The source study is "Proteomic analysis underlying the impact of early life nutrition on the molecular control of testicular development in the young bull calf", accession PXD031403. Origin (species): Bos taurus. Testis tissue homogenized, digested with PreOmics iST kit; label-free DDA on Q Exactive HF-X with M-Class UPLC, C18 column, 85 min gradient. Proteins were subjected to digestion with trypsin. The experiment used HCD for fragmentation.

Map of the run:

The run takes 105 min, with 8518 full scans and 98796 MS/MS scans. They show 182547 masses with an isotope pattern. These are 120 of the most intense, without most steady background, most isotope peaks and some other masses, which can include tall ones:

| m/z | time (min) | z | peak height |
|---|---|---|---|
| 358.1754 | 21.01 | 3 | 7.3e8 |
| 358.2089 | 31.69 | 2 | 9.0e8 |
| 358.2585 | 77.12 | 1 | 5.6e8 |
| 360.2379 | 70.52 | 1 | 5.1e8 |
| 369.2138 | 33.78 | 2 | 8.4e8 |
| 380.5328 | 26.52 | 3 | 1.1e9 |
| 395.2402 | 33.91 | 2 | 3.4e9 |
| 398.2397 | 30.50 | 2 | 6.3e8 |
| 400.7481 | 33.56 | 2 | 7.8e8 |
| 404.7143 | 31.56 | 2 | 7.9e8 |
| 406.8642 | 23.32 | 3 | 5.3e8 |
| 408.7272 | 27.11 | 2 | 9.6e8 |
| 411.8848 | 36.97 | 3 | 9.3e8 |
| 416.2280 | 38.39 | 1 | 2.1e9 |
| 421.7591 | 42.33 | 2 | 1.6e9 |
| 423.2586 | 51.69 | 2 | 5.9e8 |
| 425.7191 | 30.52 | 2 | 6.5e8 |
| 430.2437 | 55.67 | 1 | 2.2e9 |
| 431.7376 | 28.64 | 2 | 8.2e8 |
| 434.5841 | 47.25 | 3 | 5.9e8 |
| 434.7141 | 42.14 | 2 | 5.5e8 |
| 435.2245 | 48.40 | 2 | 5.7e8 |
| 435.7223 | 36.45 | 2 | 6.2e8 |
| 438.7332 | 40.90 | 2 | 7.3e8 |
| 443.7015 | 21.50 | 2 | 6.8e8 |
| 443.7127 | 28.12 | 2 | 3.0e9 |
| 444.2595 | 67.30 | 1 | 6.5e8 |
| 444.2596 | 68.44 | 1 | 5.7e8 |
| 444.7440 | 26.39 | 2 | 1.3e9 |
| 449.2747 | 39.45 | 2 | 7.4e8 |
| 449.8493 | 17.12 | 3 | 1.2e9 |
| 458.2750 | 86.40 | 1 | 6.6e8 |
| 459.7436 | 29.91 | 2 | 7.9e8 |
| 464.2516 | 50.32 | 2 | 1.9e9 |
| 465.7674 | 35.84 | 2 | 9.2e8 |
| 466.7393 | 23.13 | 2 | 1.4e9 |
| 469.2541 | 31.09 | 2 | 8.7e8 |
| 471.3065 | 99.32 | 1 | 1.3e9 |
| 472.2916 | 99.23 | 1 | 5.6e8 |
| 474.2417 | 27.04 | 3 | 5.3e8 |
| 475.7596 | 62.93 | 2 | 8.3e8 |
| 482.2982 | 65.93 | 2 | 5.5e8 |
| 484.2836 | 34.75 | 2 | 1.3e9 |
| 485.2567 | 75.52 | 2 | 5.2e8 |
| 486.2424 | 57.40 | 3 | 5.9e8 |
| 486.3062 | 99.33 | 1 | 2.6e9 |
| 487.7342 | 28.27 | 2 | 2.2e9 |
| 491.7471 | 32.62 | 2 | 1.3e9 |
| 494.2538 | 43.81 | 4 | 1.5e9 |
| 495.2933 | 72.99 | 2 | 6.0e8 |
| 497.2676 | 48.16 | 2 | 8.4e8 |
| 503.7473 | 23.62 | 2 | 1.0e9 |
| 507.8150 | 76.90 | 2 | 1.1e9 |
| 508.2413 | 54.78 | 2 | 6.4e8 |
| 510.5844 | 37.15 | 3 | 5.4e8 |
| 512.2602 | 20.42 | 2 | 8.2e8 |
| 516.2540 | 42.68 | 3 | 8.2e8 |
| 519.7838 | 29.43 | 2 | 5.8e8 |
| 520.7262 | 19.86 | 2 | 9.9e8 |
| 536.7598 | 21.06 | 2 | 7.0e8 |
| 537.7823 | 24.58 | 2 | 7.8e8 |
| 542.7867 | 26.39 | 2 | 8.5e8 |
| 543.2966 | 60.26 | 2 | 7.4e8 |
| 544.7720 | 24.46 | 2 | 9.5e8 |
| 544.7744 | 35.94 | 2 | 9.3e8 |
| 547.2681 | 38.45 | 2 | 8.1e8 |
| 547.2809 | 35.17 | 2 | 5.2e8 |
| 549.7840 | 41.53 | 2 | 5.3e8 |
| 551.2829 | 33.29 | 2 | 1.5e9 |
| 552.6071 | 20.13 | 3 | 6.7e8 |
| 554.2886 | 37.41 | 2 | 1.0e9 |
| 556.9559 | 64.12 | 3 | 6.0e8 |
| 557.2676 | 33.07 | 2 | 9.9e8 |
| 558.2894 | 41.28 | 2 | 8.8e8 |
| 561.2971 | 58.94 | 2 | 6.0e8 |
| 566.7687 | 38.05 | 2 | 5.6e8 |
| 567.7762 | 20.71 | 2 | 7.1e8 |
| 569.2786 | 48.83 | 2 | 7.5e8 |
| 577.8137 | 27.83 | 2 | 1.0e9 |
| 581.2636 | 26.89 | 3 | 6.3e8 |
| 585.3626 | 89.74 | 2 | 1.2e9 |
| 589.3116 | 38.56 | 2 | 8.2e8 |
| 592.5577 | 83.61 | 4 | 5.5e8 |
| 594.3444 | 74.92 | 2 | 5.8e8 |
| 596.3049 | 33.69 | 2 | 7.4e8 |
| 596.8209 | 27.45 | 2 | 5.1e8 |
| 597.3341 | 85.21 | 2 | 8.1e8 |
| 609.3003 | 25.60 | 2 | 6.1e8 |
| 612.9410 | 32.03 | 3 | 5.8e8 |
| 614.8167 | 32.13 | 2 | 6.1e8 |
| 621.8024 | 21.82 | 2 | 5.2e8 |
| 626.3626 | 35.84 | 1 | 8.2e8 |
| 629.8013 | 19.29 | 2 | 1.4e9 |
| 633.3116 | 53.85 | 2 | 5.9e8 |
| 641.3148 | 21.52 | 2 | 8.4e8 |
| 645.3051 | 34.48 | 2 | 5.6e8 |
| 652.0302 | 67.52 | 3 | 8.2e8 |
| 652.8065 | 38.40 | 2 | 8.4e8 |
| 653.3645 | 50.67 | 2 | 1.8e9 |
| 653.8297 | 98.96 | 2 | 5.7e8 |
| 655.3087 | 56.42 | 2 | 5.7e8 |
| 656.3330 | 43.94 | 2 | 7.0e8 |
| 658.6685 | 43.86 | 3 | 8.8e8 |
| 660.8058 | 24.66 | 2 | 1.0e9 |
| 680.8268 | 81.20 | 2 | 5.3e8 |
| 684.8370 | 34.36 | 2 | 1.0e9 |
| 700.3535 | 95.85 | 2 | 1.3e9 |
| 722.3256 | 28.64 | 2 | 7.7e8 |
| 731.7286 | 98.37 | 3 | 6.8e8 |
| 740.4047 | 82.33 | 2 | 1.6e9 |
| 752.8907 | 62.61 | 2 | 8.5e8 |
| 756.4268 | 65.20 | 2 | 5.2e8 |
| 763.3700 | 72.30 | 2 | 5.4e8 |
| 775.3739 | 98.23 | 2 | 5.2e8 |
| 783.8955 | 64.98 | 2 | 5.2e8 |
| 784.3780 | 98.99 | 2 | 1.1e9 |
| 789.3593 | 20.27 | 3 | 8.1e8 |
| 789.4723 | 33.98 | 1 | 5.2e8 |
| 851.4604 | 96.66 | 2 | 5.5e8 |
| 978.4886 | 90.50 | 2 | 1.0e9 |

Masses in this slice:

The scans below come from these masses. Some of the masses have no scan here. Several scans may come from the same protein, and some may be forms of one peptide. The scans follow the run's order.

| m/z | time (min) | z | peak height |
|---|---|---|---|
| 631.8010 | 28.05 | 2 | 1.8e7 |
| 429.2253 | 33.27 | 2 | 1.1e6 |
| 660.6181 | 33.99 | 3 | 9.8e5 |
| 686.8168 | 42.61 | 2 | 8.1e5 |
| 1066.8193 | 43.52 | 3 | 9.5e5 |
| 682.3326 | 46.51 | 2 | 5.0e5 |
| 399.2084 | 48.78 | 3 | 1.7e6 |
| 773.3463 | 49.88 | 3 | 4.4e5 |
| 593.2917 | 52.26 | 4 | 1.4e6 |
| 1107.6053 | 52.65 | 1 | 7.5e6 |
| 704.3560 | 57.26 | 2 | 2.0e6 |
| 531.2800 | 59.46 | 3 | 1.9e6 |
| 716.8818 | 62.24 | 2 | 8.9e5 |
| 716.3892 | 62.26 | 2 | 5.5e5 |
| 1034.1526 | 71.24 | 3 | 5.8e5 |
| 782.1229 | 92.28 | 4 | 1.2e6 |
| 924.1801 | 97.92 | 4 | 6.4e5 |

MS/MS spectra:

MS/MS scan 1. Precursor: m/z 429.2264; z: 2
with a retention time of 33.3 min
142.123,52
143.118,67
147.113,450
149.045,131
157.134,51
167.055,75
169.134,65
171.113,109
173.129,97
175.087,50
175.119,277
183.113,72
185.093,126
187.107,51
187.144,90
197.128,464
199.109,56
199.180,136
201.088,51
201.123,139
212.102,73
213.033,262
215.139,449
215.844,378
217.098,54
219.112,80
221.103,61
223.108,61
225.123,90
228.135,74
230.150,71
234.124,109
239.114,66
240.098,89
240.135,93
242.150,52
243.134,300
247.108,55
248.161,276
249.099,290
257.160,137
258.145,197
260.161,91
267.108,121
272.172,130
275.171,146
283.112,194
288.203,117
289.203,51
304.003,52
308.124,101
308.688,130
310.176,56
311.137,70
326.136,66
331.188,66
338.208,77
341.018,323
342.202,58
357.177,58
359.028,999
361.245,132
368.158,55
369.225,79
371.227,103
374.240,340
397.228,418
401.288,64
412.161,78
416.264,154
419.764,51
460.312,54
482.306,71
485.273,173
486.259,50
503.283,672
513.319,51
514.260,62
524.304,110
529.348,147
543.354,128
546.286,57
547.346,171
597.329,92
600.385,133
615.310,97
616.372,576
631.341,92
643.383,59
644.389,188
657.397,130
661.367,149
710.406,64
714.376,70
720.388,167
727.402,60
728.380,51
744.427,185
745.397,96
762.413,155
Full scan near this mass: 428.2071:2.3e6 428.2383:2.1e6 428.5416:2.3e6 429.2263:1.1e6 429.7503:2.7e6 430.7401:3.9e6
Identified fragments: y_1 +K at 147.113, y_2 +T at 248.161, y_3 +L at 361.245, y_4 +V at 460.312, y_5 +S at 547.346, y_6 +Y at 710.406, y_2-H2O at 230.150, b_2-CH4SO at 247.108, a_2 at 283.112, parent-CH4SO²⁺ at 397.228
Likeliest peptide: M(+15.99)YSVLTK
Chance of being right: 90%
Protein: Rab3 GTPase-activating protein catalytic subunit (RAB3GAP1, A0A3Q1MFP2)

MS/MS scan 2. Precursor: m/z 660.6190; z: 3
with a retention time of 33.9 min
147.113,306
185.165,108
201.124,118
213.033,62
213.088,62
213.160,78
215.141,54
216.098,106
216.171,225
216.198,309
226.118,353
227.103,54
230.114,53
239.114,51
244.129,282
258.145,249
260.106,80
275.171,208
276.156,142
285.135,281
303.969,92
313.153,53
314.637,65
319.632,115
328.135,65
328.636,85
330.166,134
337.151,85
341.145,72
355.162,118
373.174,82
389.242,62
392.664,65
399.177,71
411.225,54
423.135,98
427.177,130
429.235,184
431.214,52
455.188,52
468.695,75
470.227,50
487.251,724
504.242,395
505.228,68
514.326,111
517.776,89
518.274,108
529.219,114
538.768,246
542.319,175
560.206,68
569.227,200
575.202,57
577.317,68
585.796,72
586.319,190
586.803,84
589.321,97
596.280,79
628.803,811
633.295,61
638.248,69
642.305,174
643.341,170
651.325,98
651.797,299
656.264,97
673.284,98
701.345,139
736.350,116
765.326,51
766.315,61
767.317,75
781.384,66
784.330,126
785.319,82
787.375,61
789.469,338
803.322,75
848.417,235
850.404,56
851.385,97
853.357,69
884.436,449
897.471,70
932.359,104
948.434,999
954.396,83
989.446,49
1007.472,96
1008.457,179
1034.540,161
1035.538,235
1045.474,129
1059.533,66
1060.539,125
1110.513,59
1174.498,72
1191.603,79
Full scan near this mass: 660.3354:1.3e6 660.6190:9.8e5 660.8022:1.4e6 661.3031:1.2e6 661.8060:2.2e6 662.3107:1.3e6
Identified fragments: y_1 +K at 147.113, y_2 +Q at 275.171, y_4 +PD at 487.251, y_4²⁺ at 244.129, y_5 +V at 586.319, y_6 +D at 701.345, y_7 +F at 848.417, y_8 +C(+57.02) at 1008.457, b_2 +HT at 239.114, b_4 +DT at 455.188, b_5 +N at 569.227, b_6 +S at 656.264, b_6²⁺ at 328.636, b_7 +Q at 784.330, b_7²⁺ at 392.664, y_2-NH3 at 258.145, y_3-NH3 at 373.174, y_4-NH3 at 470.227, b_6-H2O at 638.248, b_6-H2O²⁺ at 319.632, b_7-H2O at 766.315, b_8-H2O²⁺ at 427.177, b_9-H2O at 954.396, internal PDQ at 341.145, internal C(+57.02)FD at 423.135
Likeliest peptide: HTDTNSQSTC(+57.02)FDVPDQK
Chance of being right: 99%
Protein: Proline rich coiled-coil 2C (PRRC2C, G3X6B2)

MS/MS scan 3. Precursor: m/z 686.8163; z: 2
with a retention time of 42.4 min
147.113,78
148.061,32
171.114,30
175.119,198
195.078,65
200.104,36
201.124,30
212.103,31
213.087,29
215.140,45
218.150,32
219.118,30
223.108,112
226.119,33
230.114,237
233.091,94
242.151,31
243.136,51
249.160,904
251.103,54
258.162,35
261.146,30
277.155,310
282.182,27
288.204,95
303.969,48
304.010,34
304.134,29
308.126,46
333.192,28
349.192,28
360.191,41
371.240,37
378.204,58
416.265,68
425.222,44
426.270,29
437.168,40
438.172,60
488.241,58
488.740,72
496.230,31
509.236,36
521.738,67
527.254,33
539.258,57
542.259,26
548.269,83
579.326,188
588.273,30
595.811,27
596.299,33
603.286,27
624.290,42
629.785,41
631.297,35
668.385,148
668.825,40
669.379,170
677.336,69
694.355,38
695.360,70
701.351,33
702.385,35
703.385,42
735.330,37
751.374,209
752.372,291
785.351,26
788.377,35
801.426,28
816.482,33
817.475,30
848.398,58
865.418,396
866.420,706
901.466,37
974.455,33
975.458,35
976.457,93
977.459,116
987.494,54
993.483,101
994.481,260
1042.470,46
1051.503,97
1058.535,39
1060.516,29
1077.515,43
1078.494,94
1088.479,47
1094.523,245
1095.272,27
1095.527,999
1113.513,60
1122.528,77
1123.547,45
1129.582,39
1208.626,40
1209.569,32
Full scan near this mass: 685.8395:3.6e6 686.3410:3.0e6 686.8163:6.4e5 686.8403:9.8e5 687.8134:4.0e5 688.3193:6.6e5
Identified fragments: y_1 +K at 147.113, y_2 +A at 218.150, y_3 +M at 349.192, y_4 +M(+15.99) at 496.230, y_5 +Q at 624.290, y_7 +LQ at 865.418, y_8 +E at 994.481, y_9 +G at 1051.503, y_10 +A at 1122.528, y_11 +S at 1209.569, b_2 +YS at 251.103, y_2-NH3 at 201.124, y_6-NH3 at 735.330, y_7-NH3 at 848.398, y_8-H2O at 976.457, y_8-NH3 at 977.459, y_8-H2O²⁺ at 488.740, y_9-CH4SO at 987.494, y_10-CH4SO at 1058.535, b_2-H2O at 233.091, b_3-H2O at 304.134, b_6-H2O at 603.286, a_2 at 223.108
Likeliest peptide: YSAGELQQM(+15.99)MAK
Chance of being right: 95%
Next best: YSAGELQQMM(+15.99)AK (prob. 5%)
Protein: Carnitine O-palmitoyltransferase 2, mitochondrial (CPT2, Q2KJB7)

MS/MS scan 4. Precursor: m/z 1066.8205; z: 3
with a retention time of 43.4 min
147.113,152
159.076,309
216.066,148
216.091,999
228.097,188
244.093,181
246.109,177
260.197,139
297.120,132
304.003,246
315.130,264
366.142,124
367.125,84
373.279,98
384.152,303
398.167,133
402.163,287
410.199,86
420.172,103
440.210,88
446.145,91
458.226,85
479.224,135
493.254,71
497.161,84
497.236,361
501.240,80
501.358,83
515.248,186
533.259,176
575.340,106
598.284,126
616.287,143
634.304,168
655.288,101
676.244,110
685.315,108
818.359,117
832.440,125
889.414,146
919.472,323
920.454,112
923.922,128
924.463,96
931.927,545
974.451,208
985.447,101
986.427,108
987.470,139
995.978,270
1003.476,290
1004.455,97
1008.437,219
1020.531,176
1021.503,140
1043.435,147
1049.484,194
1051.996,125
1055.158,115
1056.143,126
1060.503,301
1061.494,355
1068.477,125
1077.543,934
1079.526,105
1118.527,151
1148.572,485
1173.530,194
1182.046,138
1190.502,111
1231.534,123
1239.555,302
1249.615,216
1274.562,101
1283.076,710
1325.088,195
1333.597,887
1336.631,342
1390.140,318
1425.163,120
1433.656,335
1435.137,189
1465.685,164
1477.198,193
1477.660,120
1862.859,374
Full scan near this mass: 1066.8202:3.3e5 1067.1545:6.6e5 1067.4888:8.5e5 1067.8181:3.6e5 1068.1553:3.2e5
Identified fragments: y_1 +K at 147.113, y_2 +L at 260.197, y_3 +I at 373.279, y_5 +SD at 575.340, y_7 +EQ at 832.440, y_8 +S at 919.472, y_9 +T at 1020.531, y_10 +G at 1077.543, y_11 +A at 1148.572, y_12 +T at 1249.615, y_14 +ES at 1465.685, y_18 at 1862.859, y_18²⁺ at 931.927, y_19²⁺ +K at 995.978, y_20²⁺ +E at 1060.503, y_22²⁺ +QD at 1182.046, y_23²⁺ +D at 1239.555, y_24²⁺ +S at 1283.076, y_25²⁺ +T at 1333.597, y_26²⁺ +L at 1390.140, b_2 +SA at 159.076, b_3 +S at 246.109, b_5 +SS at 420.172, b_6 +L at 533.259, b_7 +T at 634.304, y_19-NH3²⁺ at 987.470, y_20-NH3²⁺ at 1051.996, y_22-NH3²⁺ at 1173.530, y_24-NH3²⁺ at 1274.562, y_25-NH3²⁺ at 1325.088, b_3-H2O at 228.097, b_4-H2O at 315.130, b_5-H2O at 402.163, b_6-H2O at 515.248, b_7-H2O at 616.287, b_9-H2O at 818.359, internal DQ at 244.093, internal PGQD at 398.167
Likeliest peptide: SASSSLTSDQDEKPGQDESTAGTSEQSDILK
Chance of being right: 99%
Protein: Proline rich coiled-coil 2C (PRRC2C, G3X6B2)

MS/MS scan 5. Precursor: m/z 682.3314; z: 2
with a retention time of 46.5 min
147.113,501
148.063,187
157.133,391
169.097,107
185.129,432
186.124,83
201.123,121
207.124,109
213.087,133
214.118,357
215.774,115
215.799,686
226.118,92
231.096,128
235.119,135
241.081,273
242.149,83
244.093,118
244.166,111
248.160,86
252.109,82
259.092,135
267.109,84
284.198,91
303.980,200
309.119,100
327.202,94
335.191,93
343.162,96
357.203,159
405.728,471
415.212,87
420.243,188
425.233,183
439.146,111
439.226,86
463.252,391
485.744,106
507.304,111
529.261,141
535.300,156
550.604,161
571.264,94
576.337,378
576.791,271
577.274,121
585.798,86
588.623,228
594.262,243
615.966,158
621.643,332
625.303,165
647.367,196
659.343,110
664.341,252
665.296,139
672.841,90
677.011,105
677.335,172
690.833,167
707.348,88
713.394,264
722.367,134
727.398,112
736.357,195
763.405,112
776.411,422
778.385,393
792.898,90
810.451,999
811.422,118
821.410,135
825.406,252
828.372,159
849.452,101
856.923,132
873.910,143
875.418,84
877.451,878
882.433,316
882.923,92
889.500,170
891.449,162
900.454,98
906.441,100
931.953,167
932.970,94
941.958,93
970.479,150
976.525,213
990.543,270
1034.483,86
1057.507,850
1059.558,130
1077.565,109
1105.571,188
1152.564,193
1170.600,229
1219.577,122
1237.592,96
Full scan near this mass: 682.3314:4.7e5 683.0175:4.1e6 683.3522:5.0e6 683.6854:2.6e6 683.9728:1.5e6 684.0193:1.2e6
Identified fragments: y_1 +K at 147.113, y_4 +SSV at 420.243, y_6 +NI at 647.367, y_7 +E at 776.411, y_8 +L at 889.500, y_9 +S at 976.525, y_10 +E at 1105.571, b_2 +EE at 259.092, b_2-H2O at 241.081, a_2 at 231.096
Likeliest peptide: EEESLENISSVK
Chance of being right: 90%
Protein: Rab3 GTPase-activating protein catalytic subunit (RAB3GAP1, A0A3Q1MFP2)

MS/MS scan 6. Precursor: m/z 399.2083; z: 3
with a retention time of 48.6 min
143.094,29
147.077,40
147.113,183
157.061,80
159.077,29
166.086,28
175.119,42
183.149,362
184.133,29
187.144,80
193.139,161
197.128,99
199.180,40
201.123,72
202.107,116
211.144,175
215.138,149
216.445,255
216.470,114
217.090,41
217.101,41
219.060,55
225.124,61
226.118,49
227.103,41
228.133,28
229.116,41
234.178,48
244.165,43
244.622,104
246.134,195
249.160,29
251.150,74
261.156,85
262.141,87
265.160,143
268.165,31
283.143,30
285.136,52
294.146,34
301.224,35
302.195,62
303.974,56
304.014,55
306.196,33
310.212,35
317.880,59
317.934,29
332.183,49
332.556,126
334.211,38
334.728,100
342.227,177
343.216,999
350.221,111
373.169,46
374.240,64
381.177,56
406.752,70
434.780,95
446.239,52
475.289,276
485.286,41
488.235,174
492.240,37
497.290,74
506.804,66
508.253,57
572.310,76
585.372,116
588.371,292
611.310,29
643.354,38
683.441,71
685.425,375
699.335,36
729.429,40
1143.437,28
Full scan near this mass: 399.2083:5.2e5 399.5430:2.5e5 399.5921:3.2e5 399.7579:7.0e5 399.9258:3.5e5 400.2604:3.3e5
Identified fragments: y_1 +K at 147.113, y_2 +D at 262.141, y_4 +PE at 488.235, y_4²⁺ at 244.622, y_6 +PN at 699.335, y_8²⁺ +HF at 492.240, b_3 +VLH at 350.221, b_4 +F at 497.290, y_3-H2O at 373.169
Likeliest peptide: VLHFPNPEDK
Chance of being right: 90%
Protein: Rab3 GTPase-activating protein catalytic subunit (RAB3GAP1, A0A3Q1MFP2)

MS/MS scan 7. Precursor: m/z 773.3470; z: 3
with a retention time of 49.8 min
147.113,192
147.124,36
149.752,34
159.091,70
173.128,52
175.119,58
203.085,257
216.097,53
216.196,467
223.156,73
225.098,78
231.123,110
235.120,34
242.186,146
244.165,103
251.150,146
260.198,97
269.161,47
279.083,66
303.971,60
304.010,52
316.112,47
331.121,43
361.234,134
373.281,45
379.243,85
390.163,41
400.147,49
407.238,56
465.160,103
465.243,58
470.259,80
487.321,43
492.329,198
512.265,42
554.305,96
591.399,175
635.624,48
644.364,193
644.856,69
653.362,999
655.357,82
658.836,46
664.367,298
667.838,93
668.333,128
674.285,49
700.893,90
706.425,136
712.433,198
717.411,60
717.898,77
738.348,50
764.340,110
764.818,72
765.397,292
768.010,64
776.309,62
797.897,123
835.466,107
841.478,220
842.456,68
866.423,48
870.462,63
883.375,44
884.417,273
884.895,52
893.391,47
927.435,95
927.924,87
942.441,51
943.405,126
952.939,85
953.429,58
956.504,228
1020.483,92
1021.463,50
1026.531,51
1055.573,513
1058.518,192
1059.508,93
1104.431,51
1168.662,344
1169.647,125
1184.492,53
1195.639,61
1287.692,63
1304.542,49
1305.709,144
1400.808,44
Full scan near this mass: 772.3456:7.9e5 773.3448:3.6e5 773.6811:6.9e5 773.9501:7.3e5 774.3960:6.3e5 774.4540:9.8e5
Identified fragments: y_1 +K at 147.113, y_2 +P at 244.165, y_8 at 870.462, y_12²⁺ at 667.838, y_14²⁺ +PY at 797.897, y_17²⁺ +GSD at 927.435, y_18²⁺ +W at 1020.483, b_2 +MM(+15.99) at 279.083, b_3 +W at 465.160, y_12-H2O²⁺ at 658.836, immonium W at 159.091
Likeliest peptide: MM(+15.99)WGSDPYPHTEPQQATTPK
Chance of being right: 60%
Next best: M(+15.99)MWGSDPYPHTEPQQATTPK (prob. 30%)
Protein: Proline rich coiled-coil 2C (PRRC2C, G3X6B2)

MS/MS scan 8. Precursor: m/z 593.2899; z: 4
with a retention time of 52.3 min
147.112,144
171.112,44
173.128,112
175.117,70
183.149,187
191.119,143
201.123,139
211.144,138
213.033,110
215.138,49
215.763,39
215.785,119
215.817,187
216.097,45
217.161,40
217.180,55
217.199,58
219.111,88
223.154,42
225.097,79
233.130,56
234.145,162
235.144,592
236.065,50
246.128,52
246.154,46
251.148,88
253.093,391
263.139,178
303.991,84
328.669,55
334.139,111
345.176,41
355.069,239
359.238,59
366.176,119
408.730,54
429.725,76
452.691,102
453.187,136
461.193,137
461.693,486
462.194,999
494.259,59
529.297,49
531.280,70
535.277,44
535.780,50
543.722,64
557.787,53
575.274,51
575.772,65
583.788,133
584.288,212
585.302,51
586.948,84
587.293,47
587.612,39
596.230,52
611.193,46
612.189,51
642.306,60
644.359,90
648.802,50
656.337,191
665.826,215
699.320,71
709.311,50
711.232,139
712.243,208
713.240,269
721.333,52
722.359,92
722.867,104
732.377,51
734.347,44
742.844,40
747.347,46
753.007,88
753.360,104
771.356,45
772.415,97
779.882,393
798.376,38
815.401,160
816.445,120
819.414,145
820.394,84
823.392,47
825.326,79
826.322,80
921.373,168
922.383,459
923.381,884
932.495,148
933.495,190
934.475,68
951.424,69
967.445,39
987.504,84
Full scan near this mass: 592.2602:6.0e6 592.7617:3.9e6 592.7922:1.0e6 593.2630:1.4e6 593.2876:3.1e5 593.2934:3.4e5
Identified fragments: y_1 +R at 175.117, y_2 +A at 246.154, y_6 at 656.337, y_6²⁺ at 328.669, y_9 +SSH at 967.445, y_12²⁺ +DTL at 648.802, y_13²⁺ +T at 699.320, y_14²⁺ +S at 742.844, y_21³⁺ at 753.007, b_2 +LG at 171.112, b_6 at 642.306, y_14-NH3²⁺ at 734.347
Likeliest peptide: LGAERDPFSTDTLSSHPPSEAR
Chance of being right: 90%
Protein: Ankyrin repeat and IBR domain-containing protein 1 (ANKIB1, F1MDC0)

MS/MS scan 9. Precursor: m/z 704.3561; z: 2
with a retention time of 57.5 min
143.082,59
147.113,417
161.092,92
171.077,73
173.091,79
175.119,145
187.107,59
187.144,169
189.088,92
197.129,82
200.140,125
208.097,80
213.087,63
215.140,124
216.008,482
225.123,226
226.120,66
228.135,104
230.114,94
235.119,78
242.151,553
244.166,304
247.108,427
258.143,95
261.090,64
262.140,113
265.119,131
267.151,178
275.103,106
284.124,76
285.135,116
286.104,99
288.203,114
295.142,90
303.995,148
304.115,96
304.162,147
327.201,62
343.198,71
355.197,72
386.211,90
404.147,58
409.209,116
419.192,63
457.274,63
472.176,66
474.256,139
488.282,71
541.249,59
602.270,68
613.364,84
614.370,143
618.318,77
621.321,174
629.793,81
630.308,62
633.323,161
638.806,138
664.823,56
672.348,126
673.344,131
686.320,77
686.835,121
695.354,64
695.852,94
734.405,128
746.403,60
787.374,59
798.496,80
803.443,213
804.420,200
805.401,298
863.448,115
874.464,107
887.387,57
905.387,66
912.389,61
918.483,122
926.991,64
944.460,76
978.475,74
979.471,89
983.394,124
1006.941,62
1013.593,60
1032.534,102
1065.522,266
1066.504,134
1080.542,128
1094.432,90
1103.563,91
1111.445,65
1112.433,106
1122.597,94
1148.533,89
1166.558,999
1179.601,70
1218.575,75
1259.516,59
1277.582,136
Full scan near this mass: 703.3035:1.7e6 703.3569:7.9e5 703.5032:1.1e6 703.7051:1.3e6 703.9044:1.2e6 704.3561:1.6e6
Identified fragments: y_1 +K at 147.113, y_2 +P at 244.166, y_4 +TE at 474.256, y_5 +F at 621.321, y_6 +L at 734.405, y_7 +E at 863.448, y_8 +D at 978.475, y_9 +S at 1065.522, y_10 +T at 1166.558, b_2 +LQ at 242.151, b_3 +T at 343.198, b_7 at 787.374, y_3-H2O at 355.197, y_10-H2O at 1148.533, y_11-NH3 at 1277.582, y_11-H2O²⁺ at 638.806, b_2-NH3 at 225.123, parent-H2O²⁺ at 695.354, parent-NH3²⁺ at 695.852, internal TSD-H2O at 286.104, internal TSD at 304.115, y_8 M+1 at 979.471
Likeliest peptide: LQTSDELFTEPK
Chance of being right: 99%
Protein: RAD50-interacting protein 1 (RINT1, Q08DT8)

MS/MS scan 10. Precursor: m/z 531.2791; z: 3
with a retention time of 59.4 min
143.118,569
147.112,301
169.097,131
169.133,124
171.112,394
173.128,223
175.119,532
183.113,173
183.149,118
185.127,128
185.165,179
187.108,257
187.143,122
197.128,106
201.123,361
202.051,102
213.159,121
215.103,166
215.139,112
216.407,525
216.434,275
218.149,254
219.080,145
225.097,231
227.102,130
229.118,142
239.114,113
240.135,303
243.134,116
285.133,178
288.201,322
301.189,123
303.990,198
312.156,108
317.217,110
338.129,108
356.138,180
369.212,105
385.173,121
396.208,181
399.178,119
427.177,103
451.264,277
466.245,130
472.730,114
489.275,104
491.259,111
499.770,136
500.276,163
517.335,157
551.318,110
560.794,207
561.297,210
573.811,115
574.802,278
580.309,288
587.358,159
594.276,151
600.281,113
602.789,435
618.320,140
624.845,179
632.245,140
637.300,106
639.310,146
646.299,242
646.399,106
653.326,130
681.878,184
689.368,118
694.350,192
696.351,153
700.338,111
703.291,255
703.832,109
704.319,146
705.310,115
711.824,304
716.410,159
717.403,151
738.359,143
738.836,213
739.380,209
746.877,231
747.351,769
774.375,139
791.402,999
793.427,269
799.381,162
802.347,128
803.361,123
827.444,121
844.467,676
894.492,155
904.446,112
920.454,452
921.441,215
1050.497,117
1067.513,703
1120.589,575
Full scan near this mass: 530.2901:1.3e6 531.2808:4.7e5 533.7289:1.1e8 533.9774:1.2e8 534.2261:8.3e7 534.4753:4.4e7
Identified fragments: y_1 +K at 147.112, y_2 +A at 218.149, y_3 +V at 317.217, y_5 +SL at 517.335, y_8 +TFE at 894.492, y_10 +PE at 1120.589, y_10²⁺ at 560.794, y_11²⁺ +K at 624.845, y_12²⁺ +E at 689.368, y_13²⁺ +D at 746.877, b_2 +VD at 215.103, b_7 at 799.381, y_2-NH3 at 201.123, y_13-NH3²⁺ at 738.359, a_2 at 187.108, y_10²⁺ M+1 at 561.297
Likeliest peptide: VDEKPETFESLVAK
Chance of being right: 99%
Protein: Solute carrier family 4 member 1 adaptor protein (SLC4A1AP, F1MR50)
Probable co-eluting peptide: VAMSHFEPNEYIR, 3+, precursor 531.59. Ions: b_2 at 171.112, y_1 at 175.119, y_2 at 288.201, y_3 at 451.264, y_4 at 580.309, y_5 at 694.350, y_6 at 791.402, y_8 at 1067.513

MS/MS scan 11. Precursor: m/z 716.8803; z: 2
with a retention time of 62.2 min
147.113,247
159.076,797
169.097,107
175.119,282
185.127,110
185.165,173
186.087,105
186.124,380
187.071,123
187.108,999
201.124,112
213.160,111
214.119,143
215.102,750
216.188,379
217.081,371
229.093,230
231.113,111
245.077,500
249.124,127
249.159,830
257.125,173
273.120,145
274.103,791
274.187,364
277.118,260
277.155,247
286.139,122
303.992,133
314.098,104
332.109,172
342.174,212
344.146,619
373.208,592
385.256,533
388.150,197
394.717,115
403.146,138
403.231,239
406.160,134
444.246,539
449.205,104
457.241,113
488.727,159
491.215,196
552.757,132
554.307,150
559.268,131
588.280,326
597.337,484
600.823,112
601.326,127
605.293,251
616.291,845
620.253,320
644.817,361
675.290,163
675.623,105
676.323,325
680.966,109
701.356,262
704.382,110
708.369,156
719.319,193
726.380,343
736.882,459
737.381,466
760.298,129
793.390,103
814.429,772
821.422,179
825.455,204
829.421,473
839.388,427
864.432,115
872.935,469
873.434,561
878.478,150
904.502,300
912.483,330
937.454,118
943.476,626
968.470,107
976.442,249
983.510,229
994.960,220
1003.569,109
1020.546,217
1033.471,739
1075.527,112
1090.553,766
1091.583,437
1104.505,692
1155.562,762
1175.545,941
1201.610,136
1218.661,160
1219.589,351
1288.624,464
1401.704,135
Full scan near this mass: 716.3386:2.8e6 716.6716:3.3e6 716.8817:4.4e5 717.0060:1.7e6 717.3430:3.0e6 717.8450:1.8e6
Identified fragments: y_1 +K at 147.113, y_6 at 704.382, y_8 +SI at 904.502, y_9 +V at 1003.569, y_11 +QS at 1218.661, b_2 +N(+0.98)V at 215.102, b_6 at 616.291, b_9 +IVD at 943.476, y_5-NH3 at 588.280, y_8-NH3²⁺ at 444.246, y_11-H2O²⁺ at 600.823, y_11-NH3²⁺ at 601.326, b_11-H2O at 1155.562, a_2 at 187.108, parent-NH3²⁺ at 708.369
Likeliest peptide: N(+0.98)VQSVSIVDTELK
Chance of being right: 30%
Protein: Pachytene checkpoint protein 2 homolog (TRIP13, F1N3B9), if the peptide is right

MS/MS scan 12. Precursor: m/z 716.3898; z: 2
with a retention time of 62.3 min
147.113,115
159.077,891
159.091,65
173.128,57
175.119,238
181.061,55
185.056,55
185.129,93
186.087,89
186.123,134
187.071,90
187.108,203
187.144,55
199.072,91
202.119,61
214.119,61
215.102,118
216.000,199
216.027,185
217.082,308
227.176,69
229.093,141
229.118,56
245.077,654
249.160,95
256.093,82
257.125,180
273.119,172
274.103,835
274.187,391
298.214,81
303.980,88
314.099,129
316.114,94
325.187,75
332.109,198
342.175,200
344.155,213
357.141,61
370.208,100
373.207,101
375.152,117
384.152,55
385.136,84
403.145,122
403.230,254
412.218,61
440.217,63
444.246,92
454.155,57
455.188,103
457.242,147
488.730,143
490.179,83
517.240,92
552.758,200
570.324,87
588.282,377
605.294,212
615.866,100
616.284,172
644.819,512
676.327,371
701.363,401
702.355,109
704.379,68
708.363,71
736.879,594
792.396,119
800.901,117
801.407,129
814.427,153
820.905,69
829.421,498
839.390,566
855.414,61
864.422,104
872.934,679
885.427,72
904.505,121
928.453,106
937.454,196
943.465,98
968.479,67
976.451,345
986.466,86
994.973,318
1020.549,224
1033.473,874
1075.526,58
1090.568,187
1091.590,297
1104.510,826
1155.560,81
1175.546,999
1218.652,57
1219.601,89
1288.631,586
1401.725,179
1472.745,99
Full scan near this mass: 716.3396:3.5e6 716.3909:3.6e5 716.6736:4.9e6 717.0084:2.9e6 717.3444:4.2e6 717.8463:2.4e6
Identified fragments: y_1 +K at 147.113, y_6 at 704.379, y_8 +SI at 904.505, y_11 +QSV at 1218.652, b_2 +NV at 214.119, b_3 +Q at 342.175, y_5-NH3 at 588.282, y_8-NH3²⁺ at 444.246, b_11-NH3 at 1155.560, a_2 at 186.123
Likeliest peptide: NVQSVSIVDTELK
Chance of being right: 90%
Protein: Pachytene checkpoint protein 2 homolog (TRIP13, F1N3B9)
Probable co-eluting peptide: SADESGQALLAAGHYASDEVR, 3+, precursor 716.34. Ions: b_2 at 159.077, y_1 at 175.119, b_3 at 274.103, y_2 at 274.187, b_4 at 403.145, y_3 at 403.230, b_5 at 490.179, y_6 at 676.327, y_7 at 839.390, y_8 at 976.451, y_9 at 1033.473, y_10 at 1104.510, y_11 at 1175.546, y_12 at 1288.631, y_14 at 1472.745

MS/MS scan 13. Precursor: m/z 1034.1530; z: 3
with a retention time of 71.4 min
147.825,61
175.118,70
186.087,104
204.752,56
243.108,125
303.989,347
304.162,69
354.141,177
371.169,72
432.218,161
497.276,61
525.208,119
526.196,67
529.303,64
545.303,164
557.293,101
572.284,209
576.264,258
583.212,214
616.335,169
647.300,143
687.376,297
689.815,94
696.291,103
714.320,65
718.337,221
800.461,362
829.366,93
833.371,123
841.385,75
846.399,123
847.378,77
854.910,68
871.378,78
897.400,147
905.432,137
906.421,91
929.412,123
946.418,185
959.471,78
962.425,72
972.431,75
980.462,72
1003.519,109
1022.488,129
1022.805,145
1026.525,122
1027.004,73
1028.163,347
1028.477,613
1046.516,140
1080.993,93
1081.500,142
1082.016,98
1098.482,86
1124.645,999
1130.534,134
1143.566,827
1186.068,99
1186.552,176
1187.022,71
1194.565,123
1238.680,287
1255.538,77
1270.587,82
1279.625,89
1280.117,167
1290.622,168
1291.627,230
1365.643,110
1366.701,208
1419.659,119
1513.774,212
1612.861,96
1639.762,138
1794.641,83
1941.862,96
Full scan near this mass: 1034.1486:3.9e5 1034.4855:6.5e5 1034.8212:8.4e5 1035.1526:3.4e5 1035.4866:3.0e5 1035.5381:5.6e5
Identified fragments: y_5 at 576.264, y_6 +A at 647.300, y_7 +A at 718.337, y_8 +Q at 846.399, y_9 +L at 959.471, y_10 +S at 1046.516, y_11 +P at 1143.566, y_11²⁺ at 572.284, y_12 +F at 1290.622, y_13 +E at 1419.659, y_17²⁺ at 980.462, y_19²⁺ +NS at 1080.993, y_20²⁺ +V at 1130.534, y_21²⁺ +Q at 1194.565, y_23²⁺ +GI at 1279.625, y_25²⁺ +GD at 1365.643, b_2 +QG at 186.087, b_3 +G at 243.108, b_4 +Q at 371.169, b_9 at 841.385, b_25²⁺ at 1291.627, y_8-NH3 at 829.366, y_21-NH3²⁺ at 1186.068, y_23-H2O²⁺ at 1270.587, b_4-NH3 at 354.141, b_6-H2O at 525.208, b_6-NH3 at 526.196, b_7-NH3 at 583.212, b_8-NH3 at 696.291, b_17-NH3²⁺ at 897.400, parent-H2O³⁺ at 1028.163, parent-NH3³⁺ at 1028.477, internal PSLQA at 497.276, y_19²⁺ M+1 at 1081.500, y_23²⁺ M+1 at 1280.117
Likeliest peptide: QGGQGDGIQVNSHFQQEFPSLQAAGDQEK
Chance of being right: 99%
Protein: Proline rich coiled-coil 2C (PRRC2C, G3X6B2)

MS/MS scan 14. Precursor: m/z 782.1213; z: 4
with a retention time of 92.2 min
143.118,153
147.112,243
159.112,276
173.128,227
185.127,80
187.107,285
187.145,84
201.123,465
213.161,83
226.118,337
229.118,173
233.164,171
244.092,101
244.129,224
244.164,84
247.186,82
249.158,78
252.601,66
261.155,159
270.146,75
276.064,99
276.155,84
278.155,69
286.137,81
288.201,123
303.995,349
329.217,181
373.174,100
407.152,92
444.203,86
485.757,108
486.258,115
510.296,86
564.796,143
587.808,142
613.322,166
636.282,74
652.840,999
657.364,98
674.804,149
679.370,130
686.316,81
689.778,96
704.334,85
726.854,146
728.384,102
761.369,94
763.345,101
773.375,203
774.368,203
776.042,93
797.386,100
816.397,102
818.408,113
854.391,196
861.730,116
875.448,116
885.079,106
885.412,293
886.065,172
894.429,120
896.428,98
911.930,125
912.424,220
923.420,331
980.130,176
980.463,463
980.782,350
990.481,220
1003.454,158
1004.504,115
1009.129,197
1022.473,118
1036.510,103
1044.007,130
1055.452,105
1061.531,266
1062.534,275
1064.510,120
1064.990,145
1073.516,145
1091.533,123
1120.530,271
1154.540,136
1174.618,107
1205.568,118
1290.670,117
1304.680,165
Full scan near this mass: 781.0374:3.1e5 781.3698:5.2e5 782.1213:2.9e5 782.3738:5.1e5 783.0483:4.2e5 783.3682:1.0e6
Identified fragments: y_1 +K at 147.112, y_2 +N at 261.155, y_6 at 679.370, y_9 +STH at 1004.504, y_10 +G at 1061.531, y_11 +L at 1174.618, y_11²⁺ at 587.808, y_13²⁺ +YD at 726.854, y_19²⁺ at 1044.007, y_25³⁺ at 885.079, y_26³⁺ +D at 923.420, y_28³⁺ +GL at 980.130, y_29³⁺ +S at 1009.129, b_2 +VS at 187.107, b_3 +G at 244.129, b_3-H2O at 226.118, a_2 at 159.112, internal GLD at 286.137, y_25³⁺ M+1 at 885.412, y_28³⁺ M+1 at 980.463, y_10 M+1 at 1062.534
Likeliest peptide: VSGLDAEGDGHGPGFYLYDLGSTHGTFLNK as its M+1 isotope
Chance of being right: 90%
Protein: Solute carrier family 4 member 1 adaptor protein (SLC4A1AP, F1MR50)

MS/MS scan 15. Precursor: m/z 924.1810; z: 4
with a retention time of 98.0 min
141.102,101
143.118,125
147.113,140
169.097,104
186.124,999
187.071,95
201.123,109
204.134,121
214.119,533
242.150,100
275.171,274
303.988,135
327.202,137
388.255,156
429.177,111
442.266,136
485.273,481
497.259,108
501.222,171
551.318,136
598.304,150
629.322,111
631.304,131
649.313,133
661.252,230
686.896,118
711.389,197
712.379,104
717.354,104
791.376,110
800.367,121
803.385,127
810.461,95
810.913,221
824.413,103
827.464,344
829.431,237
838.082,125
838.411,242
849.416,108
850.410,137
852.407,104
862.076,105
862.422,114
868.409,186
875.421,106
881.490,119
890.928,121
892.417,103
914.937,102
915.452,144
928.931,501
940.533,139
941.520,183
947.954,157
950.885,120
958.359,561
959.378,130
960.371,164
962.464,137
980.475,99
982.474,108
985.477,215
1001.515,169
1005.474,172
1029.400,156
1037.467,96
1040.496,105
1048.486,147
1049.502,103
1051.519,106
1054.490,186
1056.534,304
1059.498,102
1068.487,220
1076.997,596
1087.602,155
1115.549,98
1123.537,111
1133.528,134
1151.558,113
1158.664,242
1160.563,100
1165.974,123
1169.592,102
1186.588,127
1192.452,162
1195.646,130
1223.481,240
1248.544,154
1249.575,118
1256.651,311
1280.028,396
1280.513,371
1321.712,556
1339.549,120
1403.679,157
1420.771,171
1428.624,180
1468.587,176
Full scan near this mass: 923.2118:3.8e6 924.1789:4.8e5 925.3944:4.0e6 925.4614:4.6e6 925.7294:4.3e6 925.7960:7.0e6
Identified fragments: y_4 at 497.259, y_5 +T at 598.304, y_6 +L at 711.389, y_7 +V at 810.461, y_8 +A at 881.490, y_14²⁺ at 810.913, y_15²⁺ +C(+57.02) at 890.928, y_16²⁺ +N at 947.954, y_18²⁺ +SN at 1048.486, y_19²⁺ +G at 1076.997, y_20²⁺ +I at 1133.528, b_5 at 649.313, b_8 +PFS at 980.475, b_12 at 1428.624, y_19-NH3²⁺ at 1068.487, b_5-H2O at 631.304, b_7-H2O at 875.421, b_8-H2O at 962.464, a_2 at 201.123
Likeliest peptide: EVKYEPFSFADDIGSNNC(+57.02)GYYDLQAVLTHQGR
Chance of being right: 90%
Protein: Ubiquitin carboxyl-terminal hydrolase 14 (USP14, Q0IIF7)
Probable co-eluting peptide: ENNAVYAFLGLTAPPGSK, 2+, precursor 924.98. Ions: y_1 at 147.113, b_4 at 429.177, y_5 at 485.273, y_9 at 827.464, y_13 at 1321.712

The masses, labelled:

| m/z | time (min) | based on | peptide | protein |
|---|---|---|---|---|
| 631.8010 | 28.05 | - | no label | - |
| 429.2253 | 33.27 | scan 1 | M(+15.99)YSVLTK | RAB3GAP1 |
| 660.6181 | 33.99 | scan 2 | HTDTNSQSTC(+57.02)FDVPDQK | PRRC2C |
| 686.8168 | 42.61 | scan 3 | YSAGELQQM(+15.99)MAK (site uncertain) | CPT2 |
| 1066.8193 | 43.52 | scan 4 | SASSSLTSDQDEKPGQDESTAGTSEQSDILK | PRRC2C |
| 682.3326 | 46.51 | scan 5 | EEESLENISSVK | RAB3GAP1 |
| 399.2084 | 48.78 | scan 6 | VLHFPNPEDK | RAB3GAP1 |
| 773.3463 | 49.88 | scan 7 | MM(+15.99)WGSDPYPHTEPQQATTPK (site uncertain) | PRRC2C |
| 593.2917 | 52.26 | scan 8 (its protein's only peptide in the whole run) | LGAERDPFSTDTLSSHPPSEAR | ANKIB1 (rests on one peptide) |
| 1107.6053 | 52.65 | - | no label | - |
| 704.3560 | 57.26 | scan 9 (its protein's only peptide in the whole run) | LQTSDELFTEPK | RINT1 (rests on one peptide) |
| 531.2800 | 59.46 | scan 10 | VDEKPETFESLVAK | SLC4A1AP |
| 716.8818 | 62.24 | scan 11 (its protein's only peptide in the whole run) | N(+0.98)VQSVSIVDTELK (only a guess) | TRIP13, if the peptide is right (rests on one peptide) |
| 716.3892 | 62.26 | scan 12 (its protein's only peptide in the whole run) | NVQSVSIVDTELK | TRIP13 (rests on one peptide) |
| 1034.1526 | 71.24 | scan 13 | QGGQGDGIQVNSHFQQEFPSLQAAGDQEK | PRRC2C |
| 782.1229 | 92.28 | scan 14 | VSGLDAEGDGHGPGFYLYDLGSTHGTFLNK as its M+1 isotope | SLC4A1AP |
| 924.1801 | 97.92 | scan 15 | EVKYEPFSFADDIGSNNC(+57.02)GYYDLQAVLTHQGR | USP14 |

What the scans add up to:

- Scans 1, 5 and 6: 3 peptides of Rab3 GTPase-activating protein catalytic subunit (RAB3GAP1, A0A3Q1MFP2). These scans cover residues 795-806, 819-828 and 967-973 of its 989 residues.
- Scans 2, 4, 7 and 13: 4 peptides of Proline rich coiled-coil 2C (PRRC2C, G3X6B2). These scans cover residues 128-156, 186-216, 811-830 and 892-908 of its 2878 residues.
- Scans 10 and 14: 2 peptides of Solute carrier family 4 member 1 adaptor protein (SLC4A1AP, F1MR50). These scans cover residues 162-191 and 437-450 of its 741 residues.